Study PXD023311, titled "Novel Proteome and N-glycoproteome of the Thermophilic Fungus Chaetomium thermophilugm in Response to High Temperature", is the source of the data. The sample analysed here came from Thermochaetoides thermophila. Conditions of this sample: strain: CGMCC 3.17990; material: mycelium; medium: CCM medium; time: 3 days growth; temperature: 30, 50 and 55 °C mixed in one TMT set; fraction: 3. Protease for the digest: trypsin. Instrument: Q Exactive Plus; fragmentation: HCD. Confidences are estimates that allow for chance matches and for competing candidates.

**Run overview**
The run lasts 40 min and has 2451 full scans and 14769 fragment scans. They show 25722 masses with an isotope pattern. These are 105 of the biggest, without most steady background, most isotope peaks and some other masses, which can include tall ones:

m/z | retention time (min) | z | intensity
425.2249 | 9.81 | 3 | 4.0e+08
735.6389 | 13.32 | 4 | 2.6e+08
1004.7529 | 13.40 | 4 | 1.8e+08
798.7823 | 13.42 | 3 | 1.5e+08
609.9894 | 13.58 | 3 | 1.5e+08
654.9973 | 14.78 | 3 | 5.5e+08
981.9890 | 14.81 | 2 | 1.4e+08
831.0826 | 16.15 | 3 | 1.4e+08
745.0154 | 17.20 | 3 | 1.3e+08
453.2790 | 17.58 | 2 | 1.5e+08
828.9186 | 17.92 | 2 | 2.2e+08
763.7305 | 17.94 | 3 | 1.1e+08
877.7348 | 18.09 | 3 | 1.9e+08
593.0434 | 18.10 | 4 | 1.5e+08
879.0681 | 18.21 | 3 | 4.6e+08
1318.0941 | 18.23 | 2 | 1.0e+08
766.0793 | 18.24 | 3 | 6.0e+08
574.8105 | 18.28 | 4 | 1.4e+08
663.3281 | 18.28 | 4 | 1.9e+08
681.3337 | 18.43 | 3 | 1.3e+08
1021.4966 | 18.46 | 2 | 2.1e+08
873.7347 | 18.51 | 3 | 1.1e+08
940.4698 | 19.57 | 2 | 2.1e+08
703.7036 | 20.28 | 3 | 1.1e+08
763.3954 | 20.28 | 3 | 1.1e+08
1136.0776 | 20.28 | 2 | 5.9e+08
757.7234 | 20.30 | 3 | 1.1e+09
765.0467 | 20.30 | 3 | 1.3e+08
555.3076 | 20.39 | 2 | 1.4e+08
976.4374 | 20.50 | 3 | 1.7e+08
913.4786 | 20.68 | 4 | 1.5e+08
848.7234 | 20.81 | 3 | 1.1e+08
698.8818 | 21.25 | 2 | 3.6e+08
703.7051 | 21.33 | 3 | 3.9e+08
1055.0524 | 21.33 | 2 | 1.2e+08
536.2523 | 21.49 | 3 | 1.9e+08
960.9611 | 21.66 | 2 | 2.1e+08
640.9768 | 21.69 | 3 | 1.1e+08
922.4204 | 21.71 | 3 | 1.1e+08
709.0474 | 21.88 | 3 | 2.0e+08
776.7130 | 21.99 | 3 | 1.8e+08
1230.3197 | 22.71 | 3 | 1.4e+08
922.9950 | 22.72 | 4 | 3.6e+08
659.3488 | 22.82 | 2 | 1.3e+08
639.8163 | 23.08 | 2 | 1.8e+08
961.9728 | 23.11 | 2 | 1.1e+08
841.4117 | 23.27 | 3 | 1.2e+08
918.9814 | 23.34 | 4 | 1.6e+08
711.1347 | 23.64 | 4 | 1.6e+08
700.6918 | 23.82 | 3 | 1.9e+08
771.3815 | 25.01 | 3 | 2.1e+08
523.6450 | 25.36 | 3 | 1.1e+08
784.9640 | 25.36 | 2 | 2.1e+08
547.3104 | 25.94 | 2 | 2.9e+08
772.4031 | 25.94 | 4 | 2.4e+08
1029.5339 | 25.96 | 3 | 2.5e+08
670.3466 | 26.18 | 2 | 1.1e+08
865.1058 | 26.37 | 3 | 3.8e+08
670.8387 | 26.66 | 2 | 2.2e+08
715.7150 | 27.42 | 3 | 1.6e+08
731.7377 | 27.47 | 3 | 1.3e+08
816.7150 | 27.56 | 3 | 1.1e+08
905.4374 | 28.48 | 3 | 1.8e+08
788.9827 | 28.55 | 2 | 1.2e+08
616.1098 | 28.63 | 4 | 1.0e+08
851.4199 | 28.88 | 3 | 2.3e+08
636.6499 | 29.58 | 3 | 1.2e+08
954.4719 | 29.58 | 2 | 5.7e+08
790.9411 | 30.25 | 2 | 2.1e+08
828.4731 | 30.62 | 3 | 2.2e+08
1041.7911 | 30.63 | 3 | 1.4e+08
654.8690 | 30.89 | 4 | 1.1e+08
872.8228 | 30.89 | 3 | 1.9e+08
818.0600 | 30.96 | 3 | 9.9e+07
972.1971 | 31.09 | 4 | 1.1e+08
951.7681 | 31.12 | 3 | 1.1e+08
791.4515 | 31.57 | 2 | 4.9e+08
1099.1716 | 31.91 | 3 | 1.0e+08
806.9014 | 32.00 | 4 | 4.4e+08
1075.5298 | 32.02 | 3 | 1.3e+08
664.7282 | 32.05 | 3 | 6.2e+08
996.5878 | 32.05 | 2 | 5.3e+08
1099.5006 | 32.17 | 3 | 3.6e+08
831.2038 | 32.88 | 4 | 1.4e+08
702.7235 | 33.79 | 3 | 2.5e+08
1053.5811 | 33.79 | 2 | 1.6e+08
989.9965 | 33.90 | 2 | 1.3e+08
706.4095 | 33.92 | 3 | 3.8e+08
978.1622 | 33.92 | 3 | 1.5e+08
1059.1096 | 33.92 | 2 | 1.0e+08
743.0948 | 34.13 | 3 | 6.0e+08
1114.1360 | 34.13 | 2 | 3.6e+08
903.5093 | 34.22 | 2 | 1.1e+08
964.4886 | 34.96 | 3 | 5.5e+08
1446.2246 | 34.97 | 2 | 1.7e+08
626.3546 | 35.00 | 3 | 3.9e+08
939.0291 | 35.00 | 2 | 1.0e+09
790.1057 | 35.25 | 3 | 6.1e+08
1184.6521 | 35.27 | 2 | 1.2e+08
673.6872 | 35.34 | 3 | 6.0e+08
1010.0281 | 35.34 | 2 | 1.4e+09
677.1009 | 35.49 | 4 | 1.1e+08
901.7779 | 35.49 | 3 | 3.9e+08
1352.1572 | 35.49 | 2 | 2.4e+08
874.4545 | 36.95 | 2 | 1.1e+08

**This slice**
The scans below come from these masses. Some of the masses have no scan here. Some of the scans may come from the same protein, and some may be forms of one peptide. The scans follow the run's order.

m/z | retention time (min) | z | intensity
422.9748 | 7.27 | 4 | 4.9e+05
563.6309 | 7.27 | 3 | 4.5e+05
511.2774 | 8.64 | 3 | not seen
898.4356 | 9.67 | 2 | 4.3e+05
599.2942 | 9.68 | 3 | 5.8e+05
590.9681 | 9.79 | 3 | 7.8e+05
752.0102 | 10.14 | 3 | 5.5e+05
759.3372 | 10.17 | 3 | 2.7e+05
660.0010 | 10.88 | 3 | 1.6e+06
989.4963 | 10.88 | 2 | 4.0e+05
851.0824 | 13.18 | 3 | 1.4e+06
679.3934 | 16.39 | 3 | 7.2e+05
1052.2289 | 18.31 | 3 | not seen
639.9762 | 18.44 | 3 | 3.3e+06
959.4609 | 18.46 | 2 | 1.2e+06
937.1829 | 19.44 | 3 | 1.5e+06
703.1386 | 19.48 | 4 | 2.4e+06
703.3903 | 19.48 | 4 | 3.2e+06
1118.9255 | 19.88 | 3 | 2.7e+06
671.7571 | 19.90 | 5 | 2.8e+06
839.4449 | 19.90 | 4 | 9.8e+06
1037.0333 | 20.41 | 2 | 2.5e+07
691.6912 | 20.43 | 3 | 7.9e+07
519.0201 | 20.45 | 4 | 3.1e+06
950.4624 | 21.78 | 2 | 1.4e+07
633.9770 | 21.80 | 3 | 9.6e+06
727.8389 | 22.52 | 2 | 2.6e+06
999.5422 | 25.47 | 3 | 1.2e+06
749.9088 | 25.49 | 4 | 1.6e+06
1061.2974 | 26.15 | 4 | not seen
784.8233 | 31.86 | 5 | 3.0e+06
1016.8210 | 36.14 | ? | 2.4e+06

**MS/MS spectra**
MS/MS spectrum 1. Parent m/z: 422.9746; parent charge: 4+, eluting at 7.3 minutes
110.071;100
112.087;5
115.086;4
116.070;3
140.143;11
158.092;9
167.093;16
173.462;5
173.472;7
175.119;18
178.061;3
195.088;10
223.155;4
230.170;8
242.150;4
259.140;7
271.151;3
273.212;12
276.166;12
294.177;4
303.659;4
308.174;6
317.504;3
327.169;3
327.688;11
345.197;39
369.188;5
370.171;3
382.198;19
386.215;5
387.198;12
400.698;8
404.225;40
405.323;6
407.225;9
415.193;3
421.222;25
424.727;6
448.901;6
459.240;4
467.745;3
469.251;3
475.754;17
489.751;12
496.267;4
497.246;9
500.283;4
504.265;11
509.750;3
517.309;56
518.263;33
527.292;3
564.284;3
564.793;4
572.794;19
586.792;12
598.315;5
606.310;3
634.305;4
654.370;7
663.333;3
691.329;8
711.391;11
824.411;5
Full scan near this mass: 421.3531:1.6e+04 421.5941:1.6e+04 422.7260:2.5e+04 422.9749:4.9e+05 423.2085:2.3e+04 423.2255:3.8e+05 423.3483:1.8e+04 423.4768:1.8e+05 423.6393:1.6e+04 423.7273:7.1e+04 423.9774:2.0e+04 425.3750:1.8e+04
Peptide call: (tmt)-DNRPEHGHLQTR, 0.99
Protein: Clathrin heavy chain (CTHT_0072960, G0SHQ1, Chaetomium thermophilum)
Matched peaks:
175.119	y1
276.166	y2
404.225	y3
517.309	y4
654.370	y5
327.688	y5++
711.391	y6
424.727	y7++
448.901	y11+++
345.197	b1
459.240	b2
308.174	b3++
421.222	b5++
489.751	b6++
518.263	b7++
586.792	b8++
158.092	y1-NH3
259.140	y2-NH3
386.215	y3-H2O
387.198	y3-NH3
500.283	y4-NH3
598.315	b3-NH3
824.411	b5-NH3
509.750	b7-NH3++
167.093	internal HG-CO
195.088	internal HG
242.150	internal LQ
271.151	internal NR
497.246	internal NRPE
110.071	imm. H
112.087	imm. R-NH3
230.170	intact tag

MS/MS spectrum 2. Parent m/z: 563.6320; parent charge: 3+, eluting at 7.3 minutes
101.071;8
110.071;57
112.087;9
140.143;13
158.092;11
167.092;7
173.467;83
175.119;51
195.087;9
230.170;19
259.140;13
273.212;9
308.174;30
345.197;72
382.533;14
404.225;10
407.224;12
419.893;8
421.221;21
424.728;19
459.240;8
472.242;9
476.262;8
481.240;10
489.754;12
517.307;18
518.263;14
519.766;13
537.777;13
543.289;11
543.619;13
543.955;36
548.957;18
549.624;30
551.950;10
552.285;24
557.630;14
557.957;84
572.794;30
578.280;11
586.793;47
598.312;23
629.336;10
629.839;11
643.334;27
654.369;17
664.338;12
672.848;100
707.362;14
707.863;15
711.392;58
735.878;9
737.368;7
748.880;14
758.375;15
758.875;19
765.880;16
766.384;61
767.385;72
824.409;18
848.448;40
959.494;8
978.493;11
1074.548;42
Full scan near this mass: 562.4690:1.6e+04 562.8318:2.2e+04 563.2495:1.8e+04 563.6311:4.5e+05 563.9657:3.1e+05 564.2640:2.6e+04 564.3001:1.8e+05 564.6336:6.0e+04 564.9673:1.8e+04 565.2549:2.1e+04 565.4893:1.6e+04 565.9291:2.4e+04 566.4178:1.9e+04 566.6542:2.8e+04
The same neutral mass as scan 1, in a different charge state and at about the same time. The peaks in common include scan 1's b7++, b8++, y1, y3, y4, y5, y6 and y7++.
Peptide call: (tmt)-DNRPEHGHLQTR, 0.99
Protein: Clathrin heavy chain (CTHT_0072960, G0SHQ1, Chaetomium thermophilum)
Matched peaks:
175.119	y1
404.225	y3
517.307	y4
654.369	y5
711.392	y6
848.448	y7
424.728	y7++
1074.548	y9
537.777	y9++
672.848	y11++
345.197	b1
459.240	b2
308.174	b3++
421.221	b5++
978.493	b6
489.754	b6++
518.263	b7++
586.793	b8++
643.334	b9++
707.362	b10++
158.092	y1-NH3
259.140	y2-NH3
664.338	y11-NH3++
598.312	b3-NH3
824.409	b5-NH3
481.240	b6-NH3++
578.280	b8-NH3++
748.880	b11-H2O++
557.630	prec-H2O+++
557.957	prec-NH3+++
167.092	internal HG-CO
195.087	internal HG
101.071	imm. Q
110.071	imm. H
112.087	imm. R-NH3
230.170	intact tag
707.863	b10++ iso1

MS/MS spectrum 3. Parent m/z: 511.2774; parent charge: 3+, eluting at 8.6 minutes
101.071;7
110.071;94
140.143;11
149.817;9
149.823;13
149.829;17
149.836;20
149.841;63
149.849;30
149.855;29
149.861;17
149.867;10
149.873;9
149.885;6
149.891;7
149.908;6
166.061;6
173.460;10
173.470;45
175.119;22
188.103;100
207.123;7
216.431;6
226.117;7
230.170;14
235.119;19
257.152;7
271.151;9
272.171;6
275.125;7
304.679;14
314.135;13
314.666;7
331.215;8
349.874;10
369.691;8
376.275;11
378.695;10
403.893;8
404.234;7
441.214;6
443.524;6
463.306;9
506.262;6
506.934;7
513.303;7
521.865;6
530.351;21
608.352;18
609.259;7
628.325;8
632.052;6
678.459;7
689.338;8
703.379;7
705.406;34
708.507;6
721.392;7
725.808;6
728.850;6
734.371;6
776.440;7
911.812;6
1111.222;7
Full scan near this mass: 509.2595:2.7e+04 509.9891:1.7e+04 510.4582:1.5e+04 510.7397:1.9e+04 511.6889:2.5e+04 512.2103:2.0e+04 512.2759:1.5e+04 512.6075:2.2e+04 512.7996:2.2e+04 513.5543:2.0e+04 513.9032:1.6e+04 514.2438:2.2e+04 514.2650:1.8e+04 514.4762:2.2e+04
Peptide call: (tmt)-SSHSQAPPPPAAR, 0.99
Protein: Nitrilase-like protein (CTHT_0015530, G0S207, Chaetomium thermophilum)
Matched peaks:
175.119	y1
608.352	y6
304.679	y6++
705.406	y7
776.440	y8
404.234	b2
271.151	b3++
628.325	b4
314.666	b4++
378.695	b5++
369.691	b5-H2O++
513.303	a3
101.071	imm. Q
110.071	imm. H
230.170	intact tag

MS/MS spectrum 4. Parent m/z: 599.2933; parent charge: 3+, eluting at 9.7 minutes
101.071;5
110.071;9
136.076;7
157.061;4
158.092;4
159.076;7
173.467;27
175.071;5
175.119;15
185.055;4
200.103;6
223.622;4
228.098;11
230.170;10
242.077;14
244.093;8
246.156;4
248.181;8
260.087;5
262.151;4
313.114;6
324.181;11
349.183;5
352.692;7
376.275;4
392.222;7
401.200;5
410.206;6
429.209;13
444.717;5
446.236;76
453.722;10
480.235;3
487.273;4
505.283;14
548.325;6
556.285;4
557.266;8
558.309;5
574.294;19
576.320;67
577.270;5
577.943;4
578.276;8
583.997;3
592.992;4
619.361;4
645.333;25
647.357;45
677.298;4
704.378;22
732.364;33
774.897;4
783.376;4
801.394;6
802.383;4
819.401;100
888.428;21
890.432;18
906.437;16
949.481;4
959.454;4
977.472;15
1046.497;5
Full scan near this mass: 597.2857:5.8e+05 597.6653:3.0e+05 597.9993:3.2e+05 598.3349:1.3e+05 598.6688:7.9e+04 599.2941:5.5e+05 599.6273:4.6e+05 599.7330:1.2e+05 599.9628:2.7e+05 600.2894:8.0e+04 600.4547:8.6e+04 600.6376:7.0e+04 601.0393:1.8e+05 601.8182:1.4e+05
Peptide call: (tmt)-TSSAAGDSASSAQPSSR, 0.99
Protein: Cell morphogenesis protein (PAG1)-like protein (CTHT_0033360, G0S5R6, Chaetomium thermophilum)
Matched peaks:
175.119	y1
262.151	y2
349.183	y3
446.236	y4
223.622	y4++
574.294	y5
645.333	y6
732.364	y7
410.206	y8++
890.432	y9
505.283	b3
576.320	b4
647.357	b5
704.378	b6
819.401	b7
906.437	b8
977.472	b9
158.092	y1-NH3
429.209	y4-NH3
556.285	y5-H2O
557.266	y5-NH3
401.200	y8-H2O++
480.235	y10-H2O++
487.273	b3-H2O
558.309	b4-H2O
801.394	b7-H2O
888.428	b8-H2O
1046.497	b10-H2O
548.325	a4
619.361	a5
949.481	a9
157.061	internal SS-H2O
159.076	internal SA
175.071	internal SS
200.103	internal AQ
242.077	internal GDS-H2O
244.093	internal AGD
260.087	internal GDS
101.071	imm. Q
230.170	intact tag

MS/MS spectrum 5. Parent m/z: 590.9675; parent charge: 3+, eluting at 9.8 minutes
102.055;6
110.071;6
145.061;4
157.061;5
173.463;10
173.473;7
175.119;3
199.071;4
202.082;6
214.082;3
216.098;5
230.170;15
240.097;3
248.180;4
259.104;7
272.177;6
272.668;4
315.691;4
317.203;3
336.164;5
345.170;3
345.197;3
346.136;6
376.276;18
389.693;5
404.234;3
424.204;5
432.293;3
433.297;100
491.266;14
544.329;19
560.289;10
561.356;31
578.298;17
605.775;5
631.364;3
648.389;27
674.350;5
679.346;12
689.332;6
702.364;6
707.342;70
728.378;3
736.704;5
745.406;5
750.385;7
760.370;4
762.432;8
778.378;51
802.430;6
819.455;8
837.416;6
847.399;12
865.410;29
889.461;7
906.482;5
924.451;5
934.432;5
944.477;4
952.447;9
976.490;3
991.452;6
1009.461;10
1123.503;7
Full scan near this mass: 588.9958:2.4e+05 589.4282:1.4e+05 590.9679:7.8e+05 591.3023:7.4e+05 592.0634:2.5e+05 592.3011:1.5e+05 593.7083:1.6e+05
Peptide call: (tmt)-SSSSEASSGNSQGK(tmt), 0.99
Protein: Lon protease homolog, mitochondrial (PIM1, G0S8D7, Chaetomium thermophilum)
Matched peaks:
376.276	y1
433.297	y2
561.356	y3
648.389	y4
762.432	y5
819.455	y6
906.482	y7
317.203	b1
404.234	b2
491.266	b3
578.298	b4
707.342	b5
778.378	b6
865.410	b7
952.447	b8
1009.461	b9
1123.503	b10
544.329	y3-NH3
272.668	y3-NH3++
631.364	y4-NH3
315.691	y4-H2O++
745.406	y5-NH3
802.430	y6-NH3
889.461	y7-NH3
976.490	y8-NH3
560.289	b4-H2O
689.332	b5-H2O
760.370	b6-H2O
847.399	b7-H2O
934.432	b8-H2O
991.452	b9-H2O
679.346	a5
750.385	a6
837.416	a7
924.451	a8
145.061	internal SG
202.082	internal NS
216.098	internal SQ
259.104	internal SGN
346.136	internal SSGN
102.055	imm. E
230.170	intact tag

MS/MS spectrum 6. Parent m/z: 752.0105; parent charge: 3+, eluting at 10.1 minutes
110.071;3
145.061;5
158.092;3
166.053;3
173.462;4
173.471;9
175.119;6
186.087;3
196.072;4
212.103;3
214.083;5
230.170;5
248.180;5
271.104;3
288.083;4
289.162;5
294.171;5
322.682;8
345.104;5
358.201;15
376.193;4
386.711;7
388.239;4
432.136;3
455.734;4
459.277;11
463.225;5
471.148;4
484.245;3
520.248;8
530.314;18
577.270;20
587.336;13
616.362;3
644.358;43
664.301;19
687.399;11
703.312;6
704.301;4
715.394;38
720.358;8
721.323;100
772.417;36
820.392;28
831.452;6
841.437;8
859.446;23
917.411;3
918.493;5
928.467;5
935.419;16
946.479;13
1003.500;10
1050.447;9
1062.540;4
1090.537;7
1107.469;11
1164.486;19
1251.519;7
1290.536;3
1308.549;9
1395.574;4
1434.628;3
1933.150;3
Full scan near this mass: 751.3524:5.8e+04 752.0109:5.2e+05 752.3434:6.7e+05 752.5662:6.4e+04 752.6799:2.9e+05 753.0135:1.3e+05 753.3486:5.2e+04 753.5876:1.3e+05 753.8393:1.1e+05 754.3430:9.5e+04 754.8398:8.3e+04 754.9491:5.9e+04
Peptide call: (tmt)-GTAAGGAGSSGSGGDDVGSGGSSGGR, 0.99
Protein: Lon protease homolog, mitochondrial (PIM1, G0S8D7, Chaetomium thermophilum)
Matched peaks:
175.119	y1
289.162	y3
376.193	y4
463.225	y5
520.248	y6
577.270	y7
664.301	y8
721.323	y9
820.392	y10
935.419	y11
1050.447	y12
1107.469	y13
1164.486	y14
1251.519	y15
1308.549	y16
1395.574	y17
388.239	b2
459.277	b3
530.314	b4
587.336	b5
644.358	b6
715.394	b7
772.417	b8
859.446	b9
946.479	b10
1003.500	b11
1090.537	b12
1434.628	b16
158.092	y1-NH3
703.312	y9-H2O
704.301	y9-NH3
917.411	y11-H2O
1290.536	y16-H2O
841.437	b9-H2O
928.467	b10-H2O
616.362	a6
687.399	a7
831.452	a9
1062.540	a12
145.061	internal GS
186.087	internal AGG
288.083	internal GDD
345.104	internal GGDD
230.170	intact tag

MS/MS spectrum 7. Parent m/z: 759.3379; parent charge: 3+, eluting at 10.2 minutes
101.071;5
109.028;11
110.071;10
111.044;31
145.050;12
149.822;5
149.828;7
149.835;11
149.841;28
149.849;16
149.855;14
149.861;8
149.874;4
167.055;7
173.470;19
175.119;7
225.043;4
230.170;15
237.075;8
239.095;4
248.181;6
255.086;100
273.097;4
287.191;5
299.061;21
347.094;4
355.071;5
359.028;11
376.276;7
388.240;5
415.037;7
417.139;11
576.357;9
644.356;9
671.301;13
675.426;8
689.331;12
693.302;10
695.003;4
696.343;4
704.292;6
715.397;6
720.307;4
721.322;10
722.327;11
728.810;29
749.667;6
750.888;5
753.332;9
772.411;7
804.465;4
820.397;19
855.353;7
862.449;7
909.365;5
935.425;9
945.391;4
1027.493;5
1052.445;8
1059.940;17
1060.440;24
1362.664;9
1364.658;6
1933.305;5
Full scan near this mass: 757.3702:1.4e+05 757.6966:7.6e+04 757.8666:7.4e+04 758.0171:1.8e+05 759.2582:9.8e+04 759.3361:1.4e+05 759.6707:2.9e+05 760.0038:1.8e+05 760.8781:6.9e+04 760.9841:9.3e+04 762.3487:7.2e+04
Peptide call: (tmt)-GTAAGGAGSSGSGGDDVGSGGSSGGR with a sodium ion in place of a proton (+21.982 Da); the site is not settled, 0.40
Protein: Lon protease homolog, mitochondrial (PIM1, G0S8D7, Chaetomium thermophilum), if the peptide is right
Matched peaks:
175.119	y1
721.322	y9
820.397	y10
935.425	y11
909.365	y23++
287.191	b1
388.240	b2
644.356	b6
715.397	b7
772.411	b8
704.292	y9-NH3
753.332	prec-H2O+++
230.170	intact tag

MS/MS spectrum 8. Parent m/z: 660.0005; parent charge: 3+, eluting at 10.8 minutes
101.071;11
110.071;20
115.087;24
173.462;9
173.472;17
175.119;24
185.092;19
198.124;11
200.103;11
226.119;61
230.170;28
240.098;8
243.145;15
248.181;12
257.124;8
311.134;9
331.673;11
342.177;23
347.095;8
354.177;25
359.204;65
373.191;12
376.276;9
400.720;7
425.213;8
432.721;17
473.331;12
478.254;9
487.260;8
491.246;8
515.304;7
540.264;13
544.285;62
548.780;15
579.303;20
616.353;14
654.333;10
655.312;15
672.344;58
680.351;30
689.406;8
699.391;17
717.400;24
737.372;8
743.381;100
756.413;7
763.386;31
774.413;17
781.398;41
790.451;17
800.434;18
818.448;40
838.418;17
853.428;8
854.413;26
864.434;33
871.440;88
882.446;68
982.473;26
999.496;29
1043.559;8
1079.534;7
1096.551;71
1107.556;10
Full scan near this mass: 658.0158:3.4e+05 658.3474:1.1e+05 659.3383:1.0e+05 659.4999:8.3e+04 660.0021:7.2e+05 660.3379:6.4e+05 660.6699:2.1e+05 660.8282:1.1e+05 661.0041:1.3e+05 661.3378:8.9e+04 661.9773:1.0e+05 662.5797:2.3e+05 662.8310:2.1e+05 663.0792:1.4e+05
Peptide call: (tmt)-M(ox)TTTTTPQQAQGQPSR, 0.99
Protein: Protein farnesyltransferase subunit beta (CTHT_0042280, G0SAH2, Chaetomium thermophilum)
Matched peaks:
175.119	y1
359.204	y3
487.260	y4
544.285	y5
672.344	y6
743.381	y7
871.440	y8
999.496	y9
1096.551	y10
548.780	y10++
478.254	b2
579.303	b3
680.351	b4
781.398	b5
882.446	b6
1107.556	b8
342.177	y3-NH3
655.312	y6-NH3
853.428	y8-H2O
854.413	y8-NH3
982.473	y9-NH3
491.246	y9-H2O++
1079.534	y10-NH3
540.264	y10-NH3++
515.304	b3-CH4SO
616.353	b4-CH4SO
717.400	b5-CH4SO
763.386	b5-H2O
818.448	b6-CH4SO
864.434	b6-H2O
1043.559	b8-CH4SO
185.092	internal PS
198.124	internal PQ-CO
200.103	internal QA
226.119	internal PQ
257.124	internal QQ
354.177	internal PQQ
425.213	internal PQQA
101.071	imm. Q
230.170	intact tag

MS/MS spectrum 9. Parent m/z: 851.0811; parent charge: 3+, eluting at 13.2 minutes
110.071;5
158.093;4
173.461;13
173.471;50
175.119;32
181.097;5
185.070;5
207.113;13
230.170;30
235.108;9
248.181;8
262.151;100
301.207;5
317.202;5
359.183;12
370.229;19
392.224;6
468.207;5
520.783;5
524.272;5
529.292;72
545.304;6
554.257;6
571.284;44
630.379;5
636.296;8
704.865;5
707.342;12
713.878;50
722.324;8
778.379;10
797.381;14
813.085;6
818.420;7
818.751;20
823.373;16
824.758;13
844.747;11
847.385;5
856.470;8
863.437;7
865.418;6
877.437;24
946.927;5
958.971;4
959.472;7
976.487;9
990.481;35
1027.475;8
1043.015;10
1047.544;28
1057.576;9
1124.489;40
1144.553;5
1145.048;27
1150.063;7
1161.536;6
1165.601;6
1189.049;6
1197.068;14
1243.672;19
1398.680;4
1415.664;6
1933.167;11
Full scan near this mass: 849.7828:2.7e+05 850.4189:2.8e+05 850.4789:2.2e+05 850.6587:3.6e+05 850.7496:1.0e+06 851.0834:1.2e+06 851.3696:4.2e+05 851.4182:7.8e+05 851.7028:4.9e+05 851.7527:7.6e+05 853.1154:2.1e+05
Peptide call: (tmt)-SSSSEASSGN(deam)SQGK(tmt)PEPPDSR as its M+1 isotope, 0.90
Protein: Lon protease homolog, mitochondrial (PIM1, G0S8D7, Chaetomium thermophilum)
Matched peaks:
175.119	y1
262.151	y2
571.284	y5
797.381	y7
713.878	y11++
317.202	b1
707.342	b5
778.379	b6
865.418	b7
1124.489	b10
877.437	b14++
990.481	b16++
1145.048	b19++
158.093	y1-NH3
554.257	y5-NH3
844.747	prec-H2O+++
630.379	internal SQGK(tmt)
230.170	intact tag

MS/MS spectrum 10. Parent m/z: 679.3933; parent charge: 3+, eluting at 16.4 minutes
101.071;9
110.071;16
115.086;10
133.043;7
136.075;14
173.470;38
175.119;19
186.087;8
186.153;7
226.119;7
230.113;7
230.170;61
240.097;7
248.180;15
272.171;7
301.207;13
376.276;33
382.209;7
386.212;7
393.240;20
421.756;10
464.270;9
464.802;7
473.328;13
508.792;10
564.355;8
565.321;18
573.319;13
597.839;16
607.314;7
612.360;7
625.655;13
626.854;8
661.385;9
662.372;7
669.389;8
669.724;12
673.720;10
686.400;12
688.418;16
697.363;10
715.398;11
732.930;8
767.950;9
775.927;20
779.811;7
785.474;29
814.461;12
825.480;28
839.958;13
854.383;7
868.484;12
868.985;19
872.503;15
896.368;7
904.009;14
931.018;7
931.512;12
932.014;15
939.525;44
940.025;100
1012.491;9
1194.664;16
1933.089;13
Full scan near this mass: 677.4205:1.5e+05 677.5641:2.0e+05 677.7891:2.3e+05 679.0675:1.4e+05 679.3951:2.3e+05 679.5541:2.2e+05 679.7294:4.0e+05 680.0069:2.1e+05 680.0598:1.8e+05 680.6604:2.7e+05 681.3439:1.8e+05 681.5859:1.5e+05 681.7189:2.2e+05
Peptide call: (tmt)-ASNAIRPPQSPPSQK(tmt), 0.99
Protein: phosphoserine phosphatase (CTHT_0012220, G0S137, Chaetomium thermophilum)
Matched peaks:
376.276	y1
688.418	y4
785.474	y5
393.240	y5++
872.503	y6
1194.664	y9
597.839	y9++
767.950	y12++
868.484	y14++
301.207	b1
573.319	b4
686.400	b5
421.756	b6++
825.480	b6-NH3
673.720	prec-NH3+++
101.071	imm. Q
230.170	intact tag
868.985	y14++ iso1

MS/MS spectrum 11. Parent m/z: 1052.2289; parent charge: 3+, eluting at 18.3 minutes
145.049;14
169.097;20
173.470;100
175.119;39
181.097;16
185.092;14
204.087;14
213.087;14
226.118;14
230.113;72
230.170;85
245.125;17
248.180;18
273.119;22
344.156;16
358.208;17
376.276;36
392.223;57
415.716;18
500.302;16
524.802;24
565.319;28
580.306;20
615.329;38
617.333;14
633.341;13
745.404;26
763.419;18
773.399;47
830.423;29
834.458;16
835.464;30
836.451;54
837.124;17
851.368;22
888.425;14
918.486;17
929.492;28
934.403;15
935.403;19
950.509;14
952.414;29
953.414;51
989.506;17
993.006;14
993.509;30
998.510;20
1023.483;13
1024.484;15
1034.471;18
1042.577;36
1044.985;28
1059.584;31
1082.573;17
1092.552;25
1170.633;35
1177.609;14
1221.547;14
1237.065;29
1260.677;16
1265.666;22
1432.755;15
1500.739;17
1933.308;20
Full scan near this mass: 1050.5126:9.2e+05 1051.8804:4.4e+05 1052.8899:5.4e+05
Peptide call: (tmt)-TENQQVLQPSEPAAATPDK(tmt)TGEQTR, 0.90
Protein: Thymidylate synthase (CTHT_0019530, G0S337, Chaetomium thermophilum)
Matched peaks:
175.119	y1
524.802	y7++
1260.677	y9
1432.755	y11
836.451	y14++
993.006	y17++
830.423	b5
929.492	b6
1042.577	b7
1170.633	b8
230.170	intact tag
993.509	y17++ iso1

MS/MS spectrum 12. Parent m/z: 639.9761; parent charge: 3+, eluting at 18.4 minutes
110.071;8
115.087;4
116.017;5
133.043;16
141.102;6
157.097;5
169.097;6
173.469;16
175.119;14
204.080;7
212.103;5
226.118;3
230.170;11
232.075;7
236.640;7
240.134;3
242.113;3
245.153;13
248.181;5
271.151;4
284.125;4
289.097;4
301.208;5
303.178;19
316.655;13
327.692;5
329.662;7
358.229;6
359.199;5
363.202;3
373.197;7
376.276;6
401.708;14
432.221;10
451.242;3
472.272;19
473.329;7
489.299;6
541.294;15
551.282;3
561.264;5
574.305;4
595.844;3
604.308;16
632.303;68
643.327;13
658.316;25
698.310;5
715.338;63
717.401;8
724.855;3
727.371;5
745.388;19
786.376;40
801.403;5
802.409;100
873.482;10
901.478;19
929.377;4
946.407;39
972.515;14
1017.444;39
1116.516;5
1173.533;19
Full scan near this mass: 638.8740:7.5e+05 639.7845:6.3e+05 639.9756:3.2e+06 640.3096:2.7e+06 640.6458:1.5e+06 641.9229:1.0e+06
Peptide call: (tmt)-AGNC(cam)IGVAC(cam)AGPEEQR, 0.99
Protein: Probable beta-glucosidase btgE (CTHT_0059730, G0SEU4, Chaetomium thermophilum)
Matched peaks:
175.119	y1
303.178	y2
432.221	y3
561.264	y4
658.316	y5
329.662	y5++
715.338	y6
786.376	y7
946.407	y8
1017.444	y9
1116.516	y10
1173.533	y11
301.208	b1
358.229	b2
472.272	b3
632.303	b4
745.388	b5
802.409	b6
901.478	b7
972.515	b8
698.310	y6-NH3
929.377	y8-NH3
727.371	b5-H2O
604.308	a4
873.482	a7
157.097	internal GV
204.080	internal AC(cam)-CO
226.118	internal AGP
232.075	internal AC(cam)
284.125	internal GPE
289.097	internal C(cam)AG
133.043	imm. C(cam)
230.170	intact tag

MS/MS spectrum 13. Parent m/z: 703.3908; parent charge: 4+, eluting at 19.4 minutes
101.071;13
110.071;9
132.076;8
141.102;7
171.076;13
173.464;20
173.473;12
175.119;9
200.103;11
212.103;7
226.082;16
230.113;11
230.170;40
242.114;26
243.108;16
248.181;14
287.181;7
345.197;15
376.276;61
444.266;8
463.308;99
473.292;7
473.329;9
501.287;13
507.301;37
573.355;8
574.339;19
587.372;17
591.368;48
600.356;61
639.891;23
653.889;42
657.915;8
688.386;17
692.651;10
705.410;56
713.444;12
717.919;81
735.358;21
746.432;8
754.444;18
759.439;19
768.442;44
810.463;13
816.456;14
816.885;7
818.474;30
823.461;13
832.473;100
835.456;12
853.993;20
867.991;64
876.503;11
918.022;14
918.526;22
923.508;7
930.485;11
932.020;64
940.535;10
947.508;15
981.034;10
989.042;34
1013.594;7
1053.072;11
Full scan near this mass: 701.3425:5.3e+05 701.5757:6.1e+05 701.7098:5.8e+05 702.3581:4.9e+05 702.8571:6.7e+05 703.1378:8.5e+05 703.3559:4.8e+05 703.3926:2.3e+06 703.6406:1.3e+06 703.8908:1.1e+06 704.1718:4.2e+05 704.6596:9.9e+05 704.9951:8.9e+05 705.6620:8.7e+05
Peptide call: (tmt)-DVGVIGSRPPVQTQAQNQNQSK(tmt) as its M+1 isotope, 0.99
Protein: Fibronectin type 3 domain-containing protein (CTHT_0060730, G0SF42, Chaetomium thermophilum)
Matched peaks:
376.276	y1
463.308	y2
591.368	y3
705.410	y4
947.508	y6
345.197	b1
444.266	b2
501.287	b3
600.356	b4
713.444	b5
1013.594	b8
507.301	b8++
653.889	b11++
717.919	b12++
768.442	b13++
832.473	b14++
867.991	b15++
932.020	b16++
989.042	b17++
1053.072	b18++
573.355	y3-H2O
574.339	y3-NH3
287.181	y3-H2O++
688.386	y4-NH3
930.485	y6-NH3
759.439	b13-H2O++
823.461	b14-H2O++
923.508	b16-NH3++
473.292	a3
200.103	internal QA
212.103	internal QT-H2O
230.113	internal QT
243.108	internal QN
101.071	imm. Q
230.170	intact tag

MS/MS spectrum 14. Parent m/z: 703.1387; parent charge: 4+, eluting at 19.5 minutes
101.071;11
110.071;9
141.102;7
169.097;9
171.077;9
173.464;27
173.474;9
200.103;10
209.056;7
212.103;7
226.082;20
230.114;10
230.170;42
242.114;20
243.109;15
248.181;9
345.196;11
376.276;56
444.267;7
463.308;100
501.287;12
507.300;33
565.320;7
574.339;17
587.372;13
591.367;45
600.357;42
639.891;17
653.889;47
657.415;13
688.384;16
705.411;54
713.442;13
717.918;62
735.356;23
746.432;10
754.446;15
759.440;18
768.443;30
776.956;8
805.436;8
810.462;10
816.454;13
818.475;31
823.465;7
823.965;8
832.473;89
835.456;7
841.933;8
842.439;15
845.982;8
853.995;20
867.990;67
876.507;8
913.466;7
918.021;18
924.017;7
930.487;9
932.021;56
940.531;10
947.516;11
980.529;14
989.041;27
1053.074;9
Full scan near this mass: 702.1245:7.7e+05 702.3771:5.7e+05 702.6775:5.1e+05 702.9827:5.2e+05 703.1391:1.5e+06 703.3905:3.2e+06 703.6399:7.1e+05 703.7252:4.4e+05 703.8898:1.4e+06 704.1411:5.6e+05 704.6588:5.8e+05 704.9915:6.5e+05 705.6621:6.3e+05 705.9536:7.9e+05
Peptide call: (tmt)-DVGVIGSRPPVQTQAQNQNQSK(tmt), 0.99
Protein: Fibronectin type 3 domain-containing protein (CTHT_0060730, G0SF42, Chaetomium thermophilum)
Matched peaks:
376.276	y1
463.308	y2
591.367	y3
705.411	y4
947.516	y6
345.196	b1
444.267	b2
501.287	b3
600.357	b4
713.442	b5
507.300	b8++
653.889	b11++
717.918	b12++
768.443	b13++
832.473	b14++
867.990	b15++
932.021	b16++
989.041	b17++
1053.074	b18++
574.339	y3-NH3
688.384	y4-NH3
930.487	y6-NH3
841.933	y13-NH3++
759.440	b13-H2O++
823.465	b14-H2O++
823.965	b14-NH3++
980.529	b17-NH3++
200.103	internal QA
212.103	internal QT-H2O
230.114	internal QT
243.109	internal QN
101.071	imm. Q
230.170	intact tag
842.439	y13-NH3++ iso1

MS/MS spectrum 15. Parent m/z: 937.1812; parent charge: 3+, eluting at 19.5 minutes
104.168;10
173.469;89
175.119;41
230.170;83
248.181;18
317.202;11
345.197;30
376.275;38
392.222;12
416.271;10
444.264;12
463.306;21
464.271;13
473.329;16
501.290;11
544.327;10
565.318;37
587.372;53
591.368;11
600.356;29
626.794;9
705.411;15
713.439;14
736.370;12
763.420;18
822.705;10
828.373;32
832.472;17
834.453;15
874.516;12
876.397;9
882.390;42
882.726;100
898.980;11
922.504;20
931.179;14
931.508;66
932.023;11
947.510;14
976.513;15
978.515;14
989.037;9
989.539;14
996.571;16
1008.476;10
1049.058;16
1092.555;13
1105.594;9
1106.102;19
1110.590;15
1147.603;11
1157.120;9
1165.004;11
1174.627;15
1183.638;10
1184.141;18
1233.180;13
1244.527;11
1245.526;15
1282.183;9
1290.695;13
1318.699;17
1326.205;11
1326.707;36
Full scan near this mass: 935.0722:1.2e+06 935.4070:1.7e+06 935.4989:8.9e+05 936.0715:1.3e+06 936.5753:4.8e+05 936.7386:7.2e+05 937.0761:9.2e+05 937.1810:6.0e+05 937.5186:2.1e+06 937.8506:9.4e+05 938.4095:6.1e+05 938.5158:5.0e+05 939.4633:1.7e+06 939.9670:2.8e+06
Same neutral mass as scan 14, at another charge and at about the same time. Shared peaks include scan 14's b14++, b16++, b17++, y1, y2, y3, y4 and y6.
Peptide call: (tmt)-DVGVIGSRPPVQTQAQNQNQSK(tmt), 0.99
Protein: Fibronectin type 3 domain-containing protein (CTHT_0060730, G0SF42, Chaetomium thermophilum)
Matched peaks:
376.275	y1
463.306	y2
591.368	y3
705.411	y4
947.510	y6
898.980	y14++
1049.058	y17++
1105.594	y18++
1183.638	y20++
1233.180	y21++
345.197	b1
444.264	b2
501.290	b3
600.356	b4
713.439	b5
832.472	b14++
932.023	b16++
989.037	b17++
1174.627	y20-H2O++
996.571	b8-NH3
317.202	a1
416.271	a2
931.179	prec-H2O+++
931.508	prec-NH3+++
230.170	intact tag
989.539	b17++ iso1
1106.102	y18++ iso1
1184.141	y20++ iso1

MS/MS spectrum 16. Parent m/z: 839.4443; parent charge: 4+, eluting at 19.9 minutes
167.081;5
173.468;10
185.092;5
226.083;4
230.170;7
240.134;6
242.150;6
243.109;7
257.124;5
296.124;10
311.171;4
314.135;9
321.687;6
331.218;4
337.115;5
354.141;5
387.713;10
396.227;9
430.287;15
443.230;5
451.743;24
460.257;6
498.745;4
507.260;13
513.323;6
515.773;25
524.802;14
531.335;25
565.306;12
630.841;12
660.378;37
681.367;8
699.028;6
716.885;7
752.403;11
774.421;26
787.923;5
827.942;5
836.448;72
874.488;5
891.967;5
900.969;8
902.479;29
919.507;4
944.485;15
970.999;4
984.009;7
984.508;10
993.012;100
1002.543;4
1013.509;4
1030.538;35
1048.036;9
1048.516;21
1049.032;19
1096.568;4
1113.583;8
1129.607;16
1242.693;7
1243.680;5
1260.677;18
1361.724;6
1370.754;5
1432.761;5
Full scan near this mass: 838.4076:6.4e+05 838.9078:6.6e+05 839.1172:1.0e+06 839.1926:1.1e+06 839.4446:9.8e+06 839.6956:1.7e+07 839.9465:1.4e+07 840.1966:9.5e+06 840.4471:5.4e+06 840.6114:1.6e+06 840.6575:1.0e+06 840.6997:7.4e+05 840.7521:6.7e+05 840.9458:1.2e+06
Against scan 11, this peptide measures about 200.08 Da heavier. Recurring here: scan 11's y7++, y9, y11, y14++ and y17++.
Peptide call: (tmt)-TVTENQQVLQPSEPAAATPDK(tmt)TGEQTR, 0.99
Protein: Thymidylate synthase (CTHT_0019530, G0S337, Chaetomium thermophilum)
Matched peaks:
524.802	y7++
1260.677	y9
630.841	y9++
1361.724	y10
681.367	y10++
1432.761	y11
716.885	y11++
752.403	y12++
787.923	y13++
836.448	y14++
900.969	y15++
944.485	y16++
993.012	y17++
1113.583	y19++
331.218	b1
430.287	b2
531.335	b3
660.378	b4
774.421	b5
902.479	b6
1030.538	b7
1129.607	b8
1242.693	b9
1370.754	b10
827.942	y14-NH3++
891.967	y15-H2O++
984.009	y17-H2O++
984.508	y17-NH3++
1048.036	y18-H2O++
513.323	b3-H2O
1013.509	b7-NH3
874.488	a6
1002.543	a7
167.081	internal PS-H2O
185.092	internal PS
240.134	internal PAA
242.150	internal LQ
243.109	internal NQ
257.124	internal QQ
296.124	internal PSE-H2O
311.171	internal PAAA
314.135	internal PSE
230.170	intact tag

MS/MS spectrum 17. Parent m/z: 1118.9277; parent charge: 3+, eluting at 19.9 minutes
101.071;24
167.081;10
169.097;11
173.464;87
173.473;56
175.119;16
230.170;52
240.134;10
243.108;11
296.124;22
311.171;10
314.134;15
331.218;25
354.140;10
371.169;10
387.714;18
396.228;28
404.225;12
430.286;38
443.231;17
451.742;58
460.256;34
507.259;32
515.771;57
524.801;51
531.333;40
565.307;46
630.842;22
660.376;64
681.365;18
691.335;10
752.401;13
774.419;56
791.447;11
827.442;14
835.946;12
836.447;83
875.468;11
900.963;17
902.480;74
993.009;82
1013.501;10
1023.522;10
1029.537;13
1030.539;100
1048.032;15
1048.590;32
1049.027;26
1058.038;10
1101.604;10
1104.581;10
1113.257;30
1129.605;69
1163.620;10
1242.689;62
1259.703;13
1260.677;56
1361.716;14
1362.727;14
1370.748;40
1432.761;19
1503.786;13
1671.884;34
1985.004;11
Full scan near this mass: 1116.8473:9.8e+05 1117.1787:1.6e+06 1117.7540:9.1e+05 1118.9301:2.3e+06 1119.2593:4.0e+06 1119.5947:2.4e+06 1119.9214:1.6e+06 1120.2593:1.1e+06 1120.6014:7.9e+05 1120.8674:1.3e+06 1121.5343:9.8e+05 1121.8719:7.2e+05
Same neutral mass as scan 16, in a different charge state and at about the same time. Shared peaks include scan 16's y9++, y10, y10++, y11, y12++, y14++, y15++ and y17++.
Peptide call: (tmt)-TVTENQQVLQPSEPAAATPDK(tmt)TGEQTR, 0.99
Protein: Thymidylate synthase (CTHT_0019530, G0S337, Chaetomium thermophilum)
Matched peaks:
175.119	y1
404.225	y3
691.335	y6
1048.590	y7
524.801	y7++
1163.620	y8
1260.677	y9
630.842	y9++
1361.716	y10
681.365	y10++
1432.761	y11
1503.786	y12
752.401	y12++
1671.884	y14
836.447	y14++
900.963	y15++
1985.004	y17
993.009	y17++
331.218	b1
430.286	b2
531.333	b3
660.376	b4
774.419	b5
902.480	b6
1030.539	b7
1129.605	b8
1242.689	b9
1370.748	b10
827.442	y14-H2O++
1048.032	y18-H2O++
1104.581	y19-H2O++
1013.501	b7-NH3
1101.604	a8
169.097	internal PA
240.134	internal PAA
243.108	internal NQ
296.124	internal PSE-H2O
311.171	internal PAAA
314.134	internal PSE
371.169	internal NQQ
101.071	imm. Q
230.170	intact tag
1362.727	y10 iso1

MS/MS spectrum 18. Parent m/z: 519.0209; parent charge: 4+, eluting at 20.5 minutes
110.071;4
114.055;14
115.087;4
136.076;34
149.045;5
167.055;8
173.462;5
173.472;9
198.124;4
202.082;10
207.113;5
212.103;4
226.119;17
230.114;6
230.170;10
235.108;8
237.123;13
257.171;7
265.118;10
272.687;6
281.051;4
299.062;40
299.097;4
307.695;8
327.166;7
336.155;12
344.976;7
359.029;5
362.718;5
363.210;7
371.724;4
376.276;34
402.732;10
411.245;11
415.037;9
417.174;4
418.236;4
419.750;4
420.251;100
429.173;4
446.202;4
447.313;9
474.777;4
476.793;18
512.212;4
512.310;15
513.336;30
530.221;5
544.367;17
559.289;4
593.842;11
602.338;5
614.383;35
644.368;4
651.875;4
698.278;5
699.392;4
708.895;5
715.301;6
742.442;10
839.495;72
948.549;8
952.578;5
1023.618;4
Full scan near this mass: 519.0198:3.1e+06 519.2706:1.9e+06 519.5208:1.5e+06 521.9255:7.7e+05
Peptide call: (ac)-ASNNTQGATYALPQTHK(tmt), 0.99
Protein: Serine hydroxymethyltransferase (CTHT_0016310, G0S282, Chaetomium thermophilum)
Matched peaks:
376.276	y1
513.336	y2
257.171	y2++
614.383	y3
307.695	y3++
742.442	y4
371.724	y4++
839.495	y5
420.251	y5++
952.578	y6
476.793	y6++
1023.618	y7
512.310	y7++
593.842	y8++
644.368	y9++
114.055	b1
429.173	b4
530.221	b5
715.301	b7
362.718	y4-H2O++
363.210	y4-NH3++
411.245	y5-H2O++
699.392	y11-H2O++
512.212	b5-H2O
698.278	b7-NH3
198.124	internal PQ-CO
202.082	internal SN
207.113	internal YA-CO
212.103	internal TQ-H2O
226.119	internal PQ
230.114	internal TQ
235.108	internal YA
237.123	internal TY-CO
265.118	internal TY
327.166	internal PQT
336.155	internal ATY
417.174	internal SNNT
110.071	imm. H
136.076	imm. Y
230.170	intact tag

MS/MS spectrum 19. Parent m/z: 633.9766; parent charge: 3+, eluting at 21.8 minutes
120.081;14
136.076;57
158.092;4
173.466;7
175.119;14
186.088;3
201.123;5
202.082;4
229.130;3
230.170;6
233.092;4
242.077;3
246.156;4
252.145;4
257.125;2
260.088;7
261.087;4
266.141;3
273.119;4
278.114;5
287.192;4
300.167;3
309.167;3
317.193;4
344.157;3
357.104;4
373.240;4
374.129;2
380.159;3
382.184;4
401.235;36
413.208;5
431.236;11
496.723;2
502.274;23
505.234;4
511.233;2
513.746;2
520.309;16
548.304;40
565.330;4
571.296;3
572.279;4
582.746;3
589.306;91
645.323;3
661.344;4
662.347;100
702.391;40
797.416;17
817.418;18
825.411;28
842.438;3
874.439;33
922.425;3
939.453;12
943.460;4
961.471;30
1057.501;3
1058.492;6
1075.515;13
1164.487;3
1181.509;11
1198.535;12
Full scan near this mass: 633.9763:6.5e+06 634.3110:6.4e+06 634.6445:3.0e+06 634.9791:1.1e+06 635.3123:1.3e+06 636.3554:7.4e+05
Peptide call: (tmt)-GNFNYNSGDISANAAR, 0.99
Protein: Beta-xylanase (CTHT_0050050, G0SBF1, Chaetomium thermophilum)
Matched peaks:
175.119	y1
246.156	y2
317.193	y3
431.236	y4
502.274	y5
589.306	y6
702.391	y7
817.418	y8
874.439	y9
961.471	y10
1075.515	y11
287.192	b1
401.235	b2
548.304	b3
662.347	b4
825.411	b5
939.453	b6
1198.535	b9
158.092	y1-NH3
229.130	y2-NH3
300.167	y3-NH3
571.296	y6-H2O
572.279	y6-NH3
943.460	y10-H2O
1057.501	y11-H2O
1058.492	y11-NH3
645.323	b4-NH3
922.425	b6-NH3
1181.509	b9-NH3
373.240	a2
520.309	a3
797.416	a5
186.088	internal AN
201.123	internal IS
202.082	internal NS
242.077	internal SGD-H2O
257.125	internal ANA
260.088	internal SGD
273.119	internal SAN
278.114	internal NY
344.157	internal SANA
374.129	internal NSGD
120.081	imm. F
136.076	imm. Y
230.170	intact tag

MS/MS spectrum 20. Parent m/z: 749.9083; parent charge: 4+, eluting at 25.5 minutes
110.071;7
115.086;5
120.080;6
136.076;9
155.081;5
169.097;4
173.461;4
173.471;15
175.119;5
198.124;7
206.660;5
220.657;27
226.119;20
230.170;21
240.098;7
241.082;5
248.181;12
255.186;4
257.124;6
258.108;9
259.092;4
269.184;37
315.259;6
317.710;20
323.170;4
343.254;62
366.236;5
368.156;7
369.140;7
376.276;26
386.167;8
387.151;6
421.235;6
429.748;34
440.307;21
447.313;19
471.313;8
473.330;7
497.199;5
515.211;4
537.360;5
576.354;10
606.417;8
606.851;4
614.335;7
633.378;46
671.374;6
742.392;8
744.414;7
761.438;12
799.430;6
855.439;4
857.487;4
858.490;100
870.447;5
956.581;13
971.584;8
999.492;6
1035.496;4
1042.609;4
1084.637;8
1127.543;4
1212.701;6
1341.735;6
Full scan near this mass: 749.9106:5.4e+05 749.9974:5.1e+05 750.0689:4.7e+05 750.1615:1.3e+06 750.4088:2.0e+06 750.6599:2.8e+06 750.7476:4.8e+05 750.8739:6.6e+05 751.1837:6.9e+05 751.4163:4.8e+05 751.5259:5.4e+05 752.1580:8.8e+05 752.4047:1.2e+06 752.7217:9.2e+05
Peptide call: (tmt)-LPPPPPQQQEQQEEVALPQGEAK(tmt), 0.99
Protein: Mob1 family protein (CTHT_0033030, G0S5I0, Chaetomium thermophilum)
Matched peaks:
376.276	y1
447.313	y2
576.354	y3
633.378	y4
761.438	y5
858.490	y6
429.748	y6++
1042.609	y8
343.254	b1
440.307	b2
537.360	b3
956.581	b7
1084.637	b8
1212.701	b9
1341.735	b10
744.414	y5-NH3
421.235	y6-NH3++
315.259	a1
198.124	internal PQ-CO
226.119	internal PQ
240.098	internal QE-H2O
241.082	internal EE-H2O
257.124	internal QQ
258.108	internal QE
259.092	internal EE
323.170	internal PPQ
368.156	internal QQE-H2O
369.140	internal QEE-H2O
386.167	internal QQE
387.151	internal QEE
515.211	internal EQQE
230.170	intact tag

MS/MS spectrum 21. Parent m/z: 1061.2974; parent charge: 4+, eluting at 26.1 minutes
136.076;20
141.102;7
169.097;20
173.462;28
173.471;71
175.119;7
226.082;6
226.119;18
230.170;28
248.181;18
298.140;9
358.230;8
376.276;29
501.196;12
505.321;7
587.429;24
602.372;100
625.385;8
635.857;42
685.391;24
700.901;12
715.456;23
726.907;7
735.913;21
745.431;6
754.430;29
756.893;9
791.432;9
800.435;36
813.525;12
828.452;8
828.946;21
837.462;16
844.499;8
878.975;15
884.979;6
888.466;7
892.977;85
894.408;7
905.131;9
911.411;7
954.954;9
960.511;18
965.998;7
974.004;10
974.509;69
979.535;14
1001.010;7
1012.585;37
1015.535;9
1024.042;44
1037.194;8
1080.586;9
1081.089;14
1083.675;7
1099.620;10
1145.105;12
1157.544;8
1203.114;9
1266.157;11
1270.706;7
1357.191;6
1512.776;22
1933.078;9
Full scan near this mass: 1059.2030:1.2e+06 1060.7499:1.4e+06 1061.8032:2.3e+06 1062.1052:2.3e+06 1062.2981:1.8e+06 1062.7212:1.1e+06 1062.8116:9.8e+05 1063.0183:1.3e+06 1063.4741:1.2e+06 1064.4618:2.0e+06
Peptide call: (tmt)-K(tmt)PEPASSDVTEGQYVIENQQAPSDNSPAELPEK(tmt), 0.99
Protein: Uncharacterized protein (CTHT_0011320, G0S0V0, Chaetomium thermophilum)
Matched peaks:
376.276	y1
505.321	y2
602.372	y3
715.456	y4
358.230	y4++
844.499	y5
1012.585	y7
1099.620	y8
1512.776	y12
756.893	y12++
587.429	b1
813.525	b3
1270.706	b8
635.857	b8++
685.391	b9++
735.913	b10++
800.435	b11++
828.946	b12++
892.977	b13++
974.509	b14++
1024.042	b15++
1080.586	b16++
1145.105	b17++
1266.157	b19++
726.907	b10-H2O++
791.432	b11-H2O++
965.998	b14-NH3++
1015.535	b15-NH3++
1357.191	b21-NH3++
141.102	internal PA-CO
169.097	internal PA
298.140	internal EPA
501.196	internal PSDNS
136.076	imm. Y
230.170	intact tag
1081.089	b16++ iso1

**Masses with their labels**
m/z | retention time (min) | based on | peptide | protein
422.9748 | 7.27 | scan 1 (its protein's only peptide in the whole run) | (tmt)-DNRPEHGHLQTR | Clathrin heavy chain (G0SHQ1) (rests on one peptide)
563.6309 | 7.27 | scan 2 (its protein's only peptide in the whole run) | (tmt)-DNRPEHGHLQTR | Clathrin heavy chain (G0SHQ1) (rests on one peptide)
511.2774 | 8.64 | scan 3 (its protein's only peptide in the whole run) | (tmt)-SSHSQAPPPPAAR | Nitrilase-like protein (G0S207) (rests on one peptide)
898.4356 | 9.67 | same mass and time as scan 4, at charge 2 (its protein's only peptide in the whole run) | (tmt)-TSSAAGDSASSAQPSSR | Cell morphogenesis protein (PAG1)-like protein (G0S5R6) (rests on one peptide)
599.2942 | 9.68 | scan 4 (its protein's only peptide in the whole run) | (tmt)-TSSAAGDSASSAQPSSR | Cell morphogenesis protein (PAG1)-like protein (G0S5R6) (rests on one peptide)
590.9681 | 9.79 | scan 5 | (tmt)-SSSSEASSGNSQGK(tmt) | PIM1
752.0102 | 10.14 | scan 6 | (tmt)-GTAAGGAGSSGSGGDDVGSGGSSGGR | PIM1
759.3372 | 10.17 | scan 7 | (tmt)-GTAAGGAGSSGSGGDDVGSGGSSGGR plus a sodium ion in place of a proton (+21.982 Da), site not determined (only a guess) | PIM1, if the peptide is right
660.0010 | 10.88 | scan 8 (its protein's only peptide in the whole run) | (tmt)-M(ox)TTTTTPQQAQGQPSR | Protein farnesyltransferase subunit beta (G0SAH2) (rests on one peptide)
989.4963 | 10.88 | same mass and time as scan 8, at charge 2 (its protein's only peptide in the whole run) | (tmt)-M(ox)TTTTTPQQAQGQPSR | Protein farnesyltransferase subunit beta (G0SAH2) (rests on one peptide)
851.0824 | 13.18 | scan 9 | (tmt)-SSSSEASSGN(deam)SQGK(tmt)PEPPDSR as its M+1 isotope | PIM1
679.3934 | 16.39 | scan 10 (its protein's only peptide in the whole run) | (tmt)-ASNAIRPPQSPPSQK(tmt) | phosphoserine phosphatase (G0S137) (rests on one peptide)
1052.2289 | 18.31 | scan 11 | (tmt)-TENQQVLQPSEPAAATPDK(tmt)TGEQTR | Thymidylate synthase (G0S337)
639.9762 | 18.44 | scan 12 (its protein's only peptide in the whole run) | (tmt)-AGNC(cam)IGVAC(cam)AGPEEQR | Probable beta-glucosidase btgE (G0SEU4) (rests on one peptide)
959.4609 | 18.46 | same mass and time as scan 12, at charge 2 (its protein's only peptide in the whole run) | (tmt)-AGNC(cam)IGVAC(cam)AGPEEQR | Probable beta-glucosidase btgE (G0SEU4) (rests on one peptide)
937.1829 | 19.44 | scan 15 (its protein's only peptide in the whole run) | (tmt)-DVGVIGSRPPVQTQAQNQNQSK(tmt) | Fibronectin type 3 domain-containing protein (G0SF42) (rests on one peptide)
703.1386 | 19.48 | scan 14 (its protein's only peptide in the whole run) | (tmt)-DVGVIGSRPPVQTQAQNQNQSK(tmt) | Fibronectin type 3 domain-containing protein (G0SF42) (rests on one peptide)
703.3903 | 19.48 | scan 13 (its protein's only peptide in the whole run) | (tmt)-DVGVIGSRPPVQTQAQNQNQSK(tmt) as its M+1 isotope | Fibronectin type 3 domain-containing protein (G0SF42) (rests on one peptide)
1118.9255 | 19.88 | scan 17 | (tmt)-TVTENQQVLQPSEPAAATPDK(tmt)TGEQTR | Thymidylate synthase (G0S337)
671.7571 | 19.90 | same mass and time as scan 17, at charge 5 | (tmt)-TVTENQQVLQPSEPAAATPDK(tmt)TGEQTR | Thymidylate synthase (G0S337)
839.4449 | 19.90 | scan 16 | (tmt)-TVTENQQVLQPSEPAAATPDK(tmt)TGEQTR | Thymidylate synthase (G0S337)
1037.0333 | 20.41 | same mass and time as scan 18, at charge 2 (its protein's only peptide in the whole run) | (ac)-ASNNTQGATYALPQTHK(tmt) | Serine hydroxymethyltransferase (G0S282) (rests on one peptide)
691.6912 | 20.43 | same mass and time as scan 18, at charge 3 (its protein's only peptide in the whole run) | (ac)-ASNNTQGATYALPQTHK(tmt) | Serine hydroxymethyltransferase (G0S282) (rests on one peptide)
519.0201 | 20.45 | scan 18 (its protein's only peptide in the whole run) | (ac)-ASNNTQGATYALPQTHK(tmt) | Serine hydroxymethyltransferase (G0S282) (rests on one peptide)
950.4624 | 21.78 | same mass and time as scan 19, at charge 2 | (tmt)-GNFNYNSGDISANAAR | Beta-xylanase (G0SBF1)
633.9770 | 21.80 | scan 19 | (tmt)-GNFNYNSGDISANAAR | Beta-xylanase (G0SBF1)
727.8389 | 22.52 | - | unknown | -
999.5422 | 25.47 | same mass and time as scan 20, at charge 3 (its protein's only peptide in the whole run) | (tmt)-LPPPPPQQQEQQEEVALPQGEAK(tmt) | Mob1 family protein (G0S5I0) (rests on one peptide)
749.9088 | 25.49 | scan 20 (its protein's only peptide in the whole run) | (tmt)-LPPPPPQQQEQQEEVALPQGEAK(tmt) | Mob1 family protein (G0S5I0) (rests on one peptide)
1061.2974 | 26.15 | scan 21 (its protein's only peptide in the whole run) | (tmt)-K(tmt)PEPASSDVTEGQYVIENQQAPSDNSPAELPEK(tmt) | Uncharacterized protein (G0S0V0) (rests on one peptide)
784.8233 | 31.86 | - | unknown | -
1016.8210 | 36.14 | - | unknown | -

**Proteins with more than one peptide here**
- Scans 5, 6 and 9: 3 peptides of Lon protease homolog, mitochondrial (PIM1, G0S8D7, Chaetomium thermophilum). These scans cover residues 115-161 of its 1143 residues. Scan 7 may belong here too.
- Scans 11, 16 and 17: 2 peptides of Thymidylate synthase (CTHT_0019530, G0S337, Chaetomium thermophilum). These scans cover residues 2-28 of its 352 residues.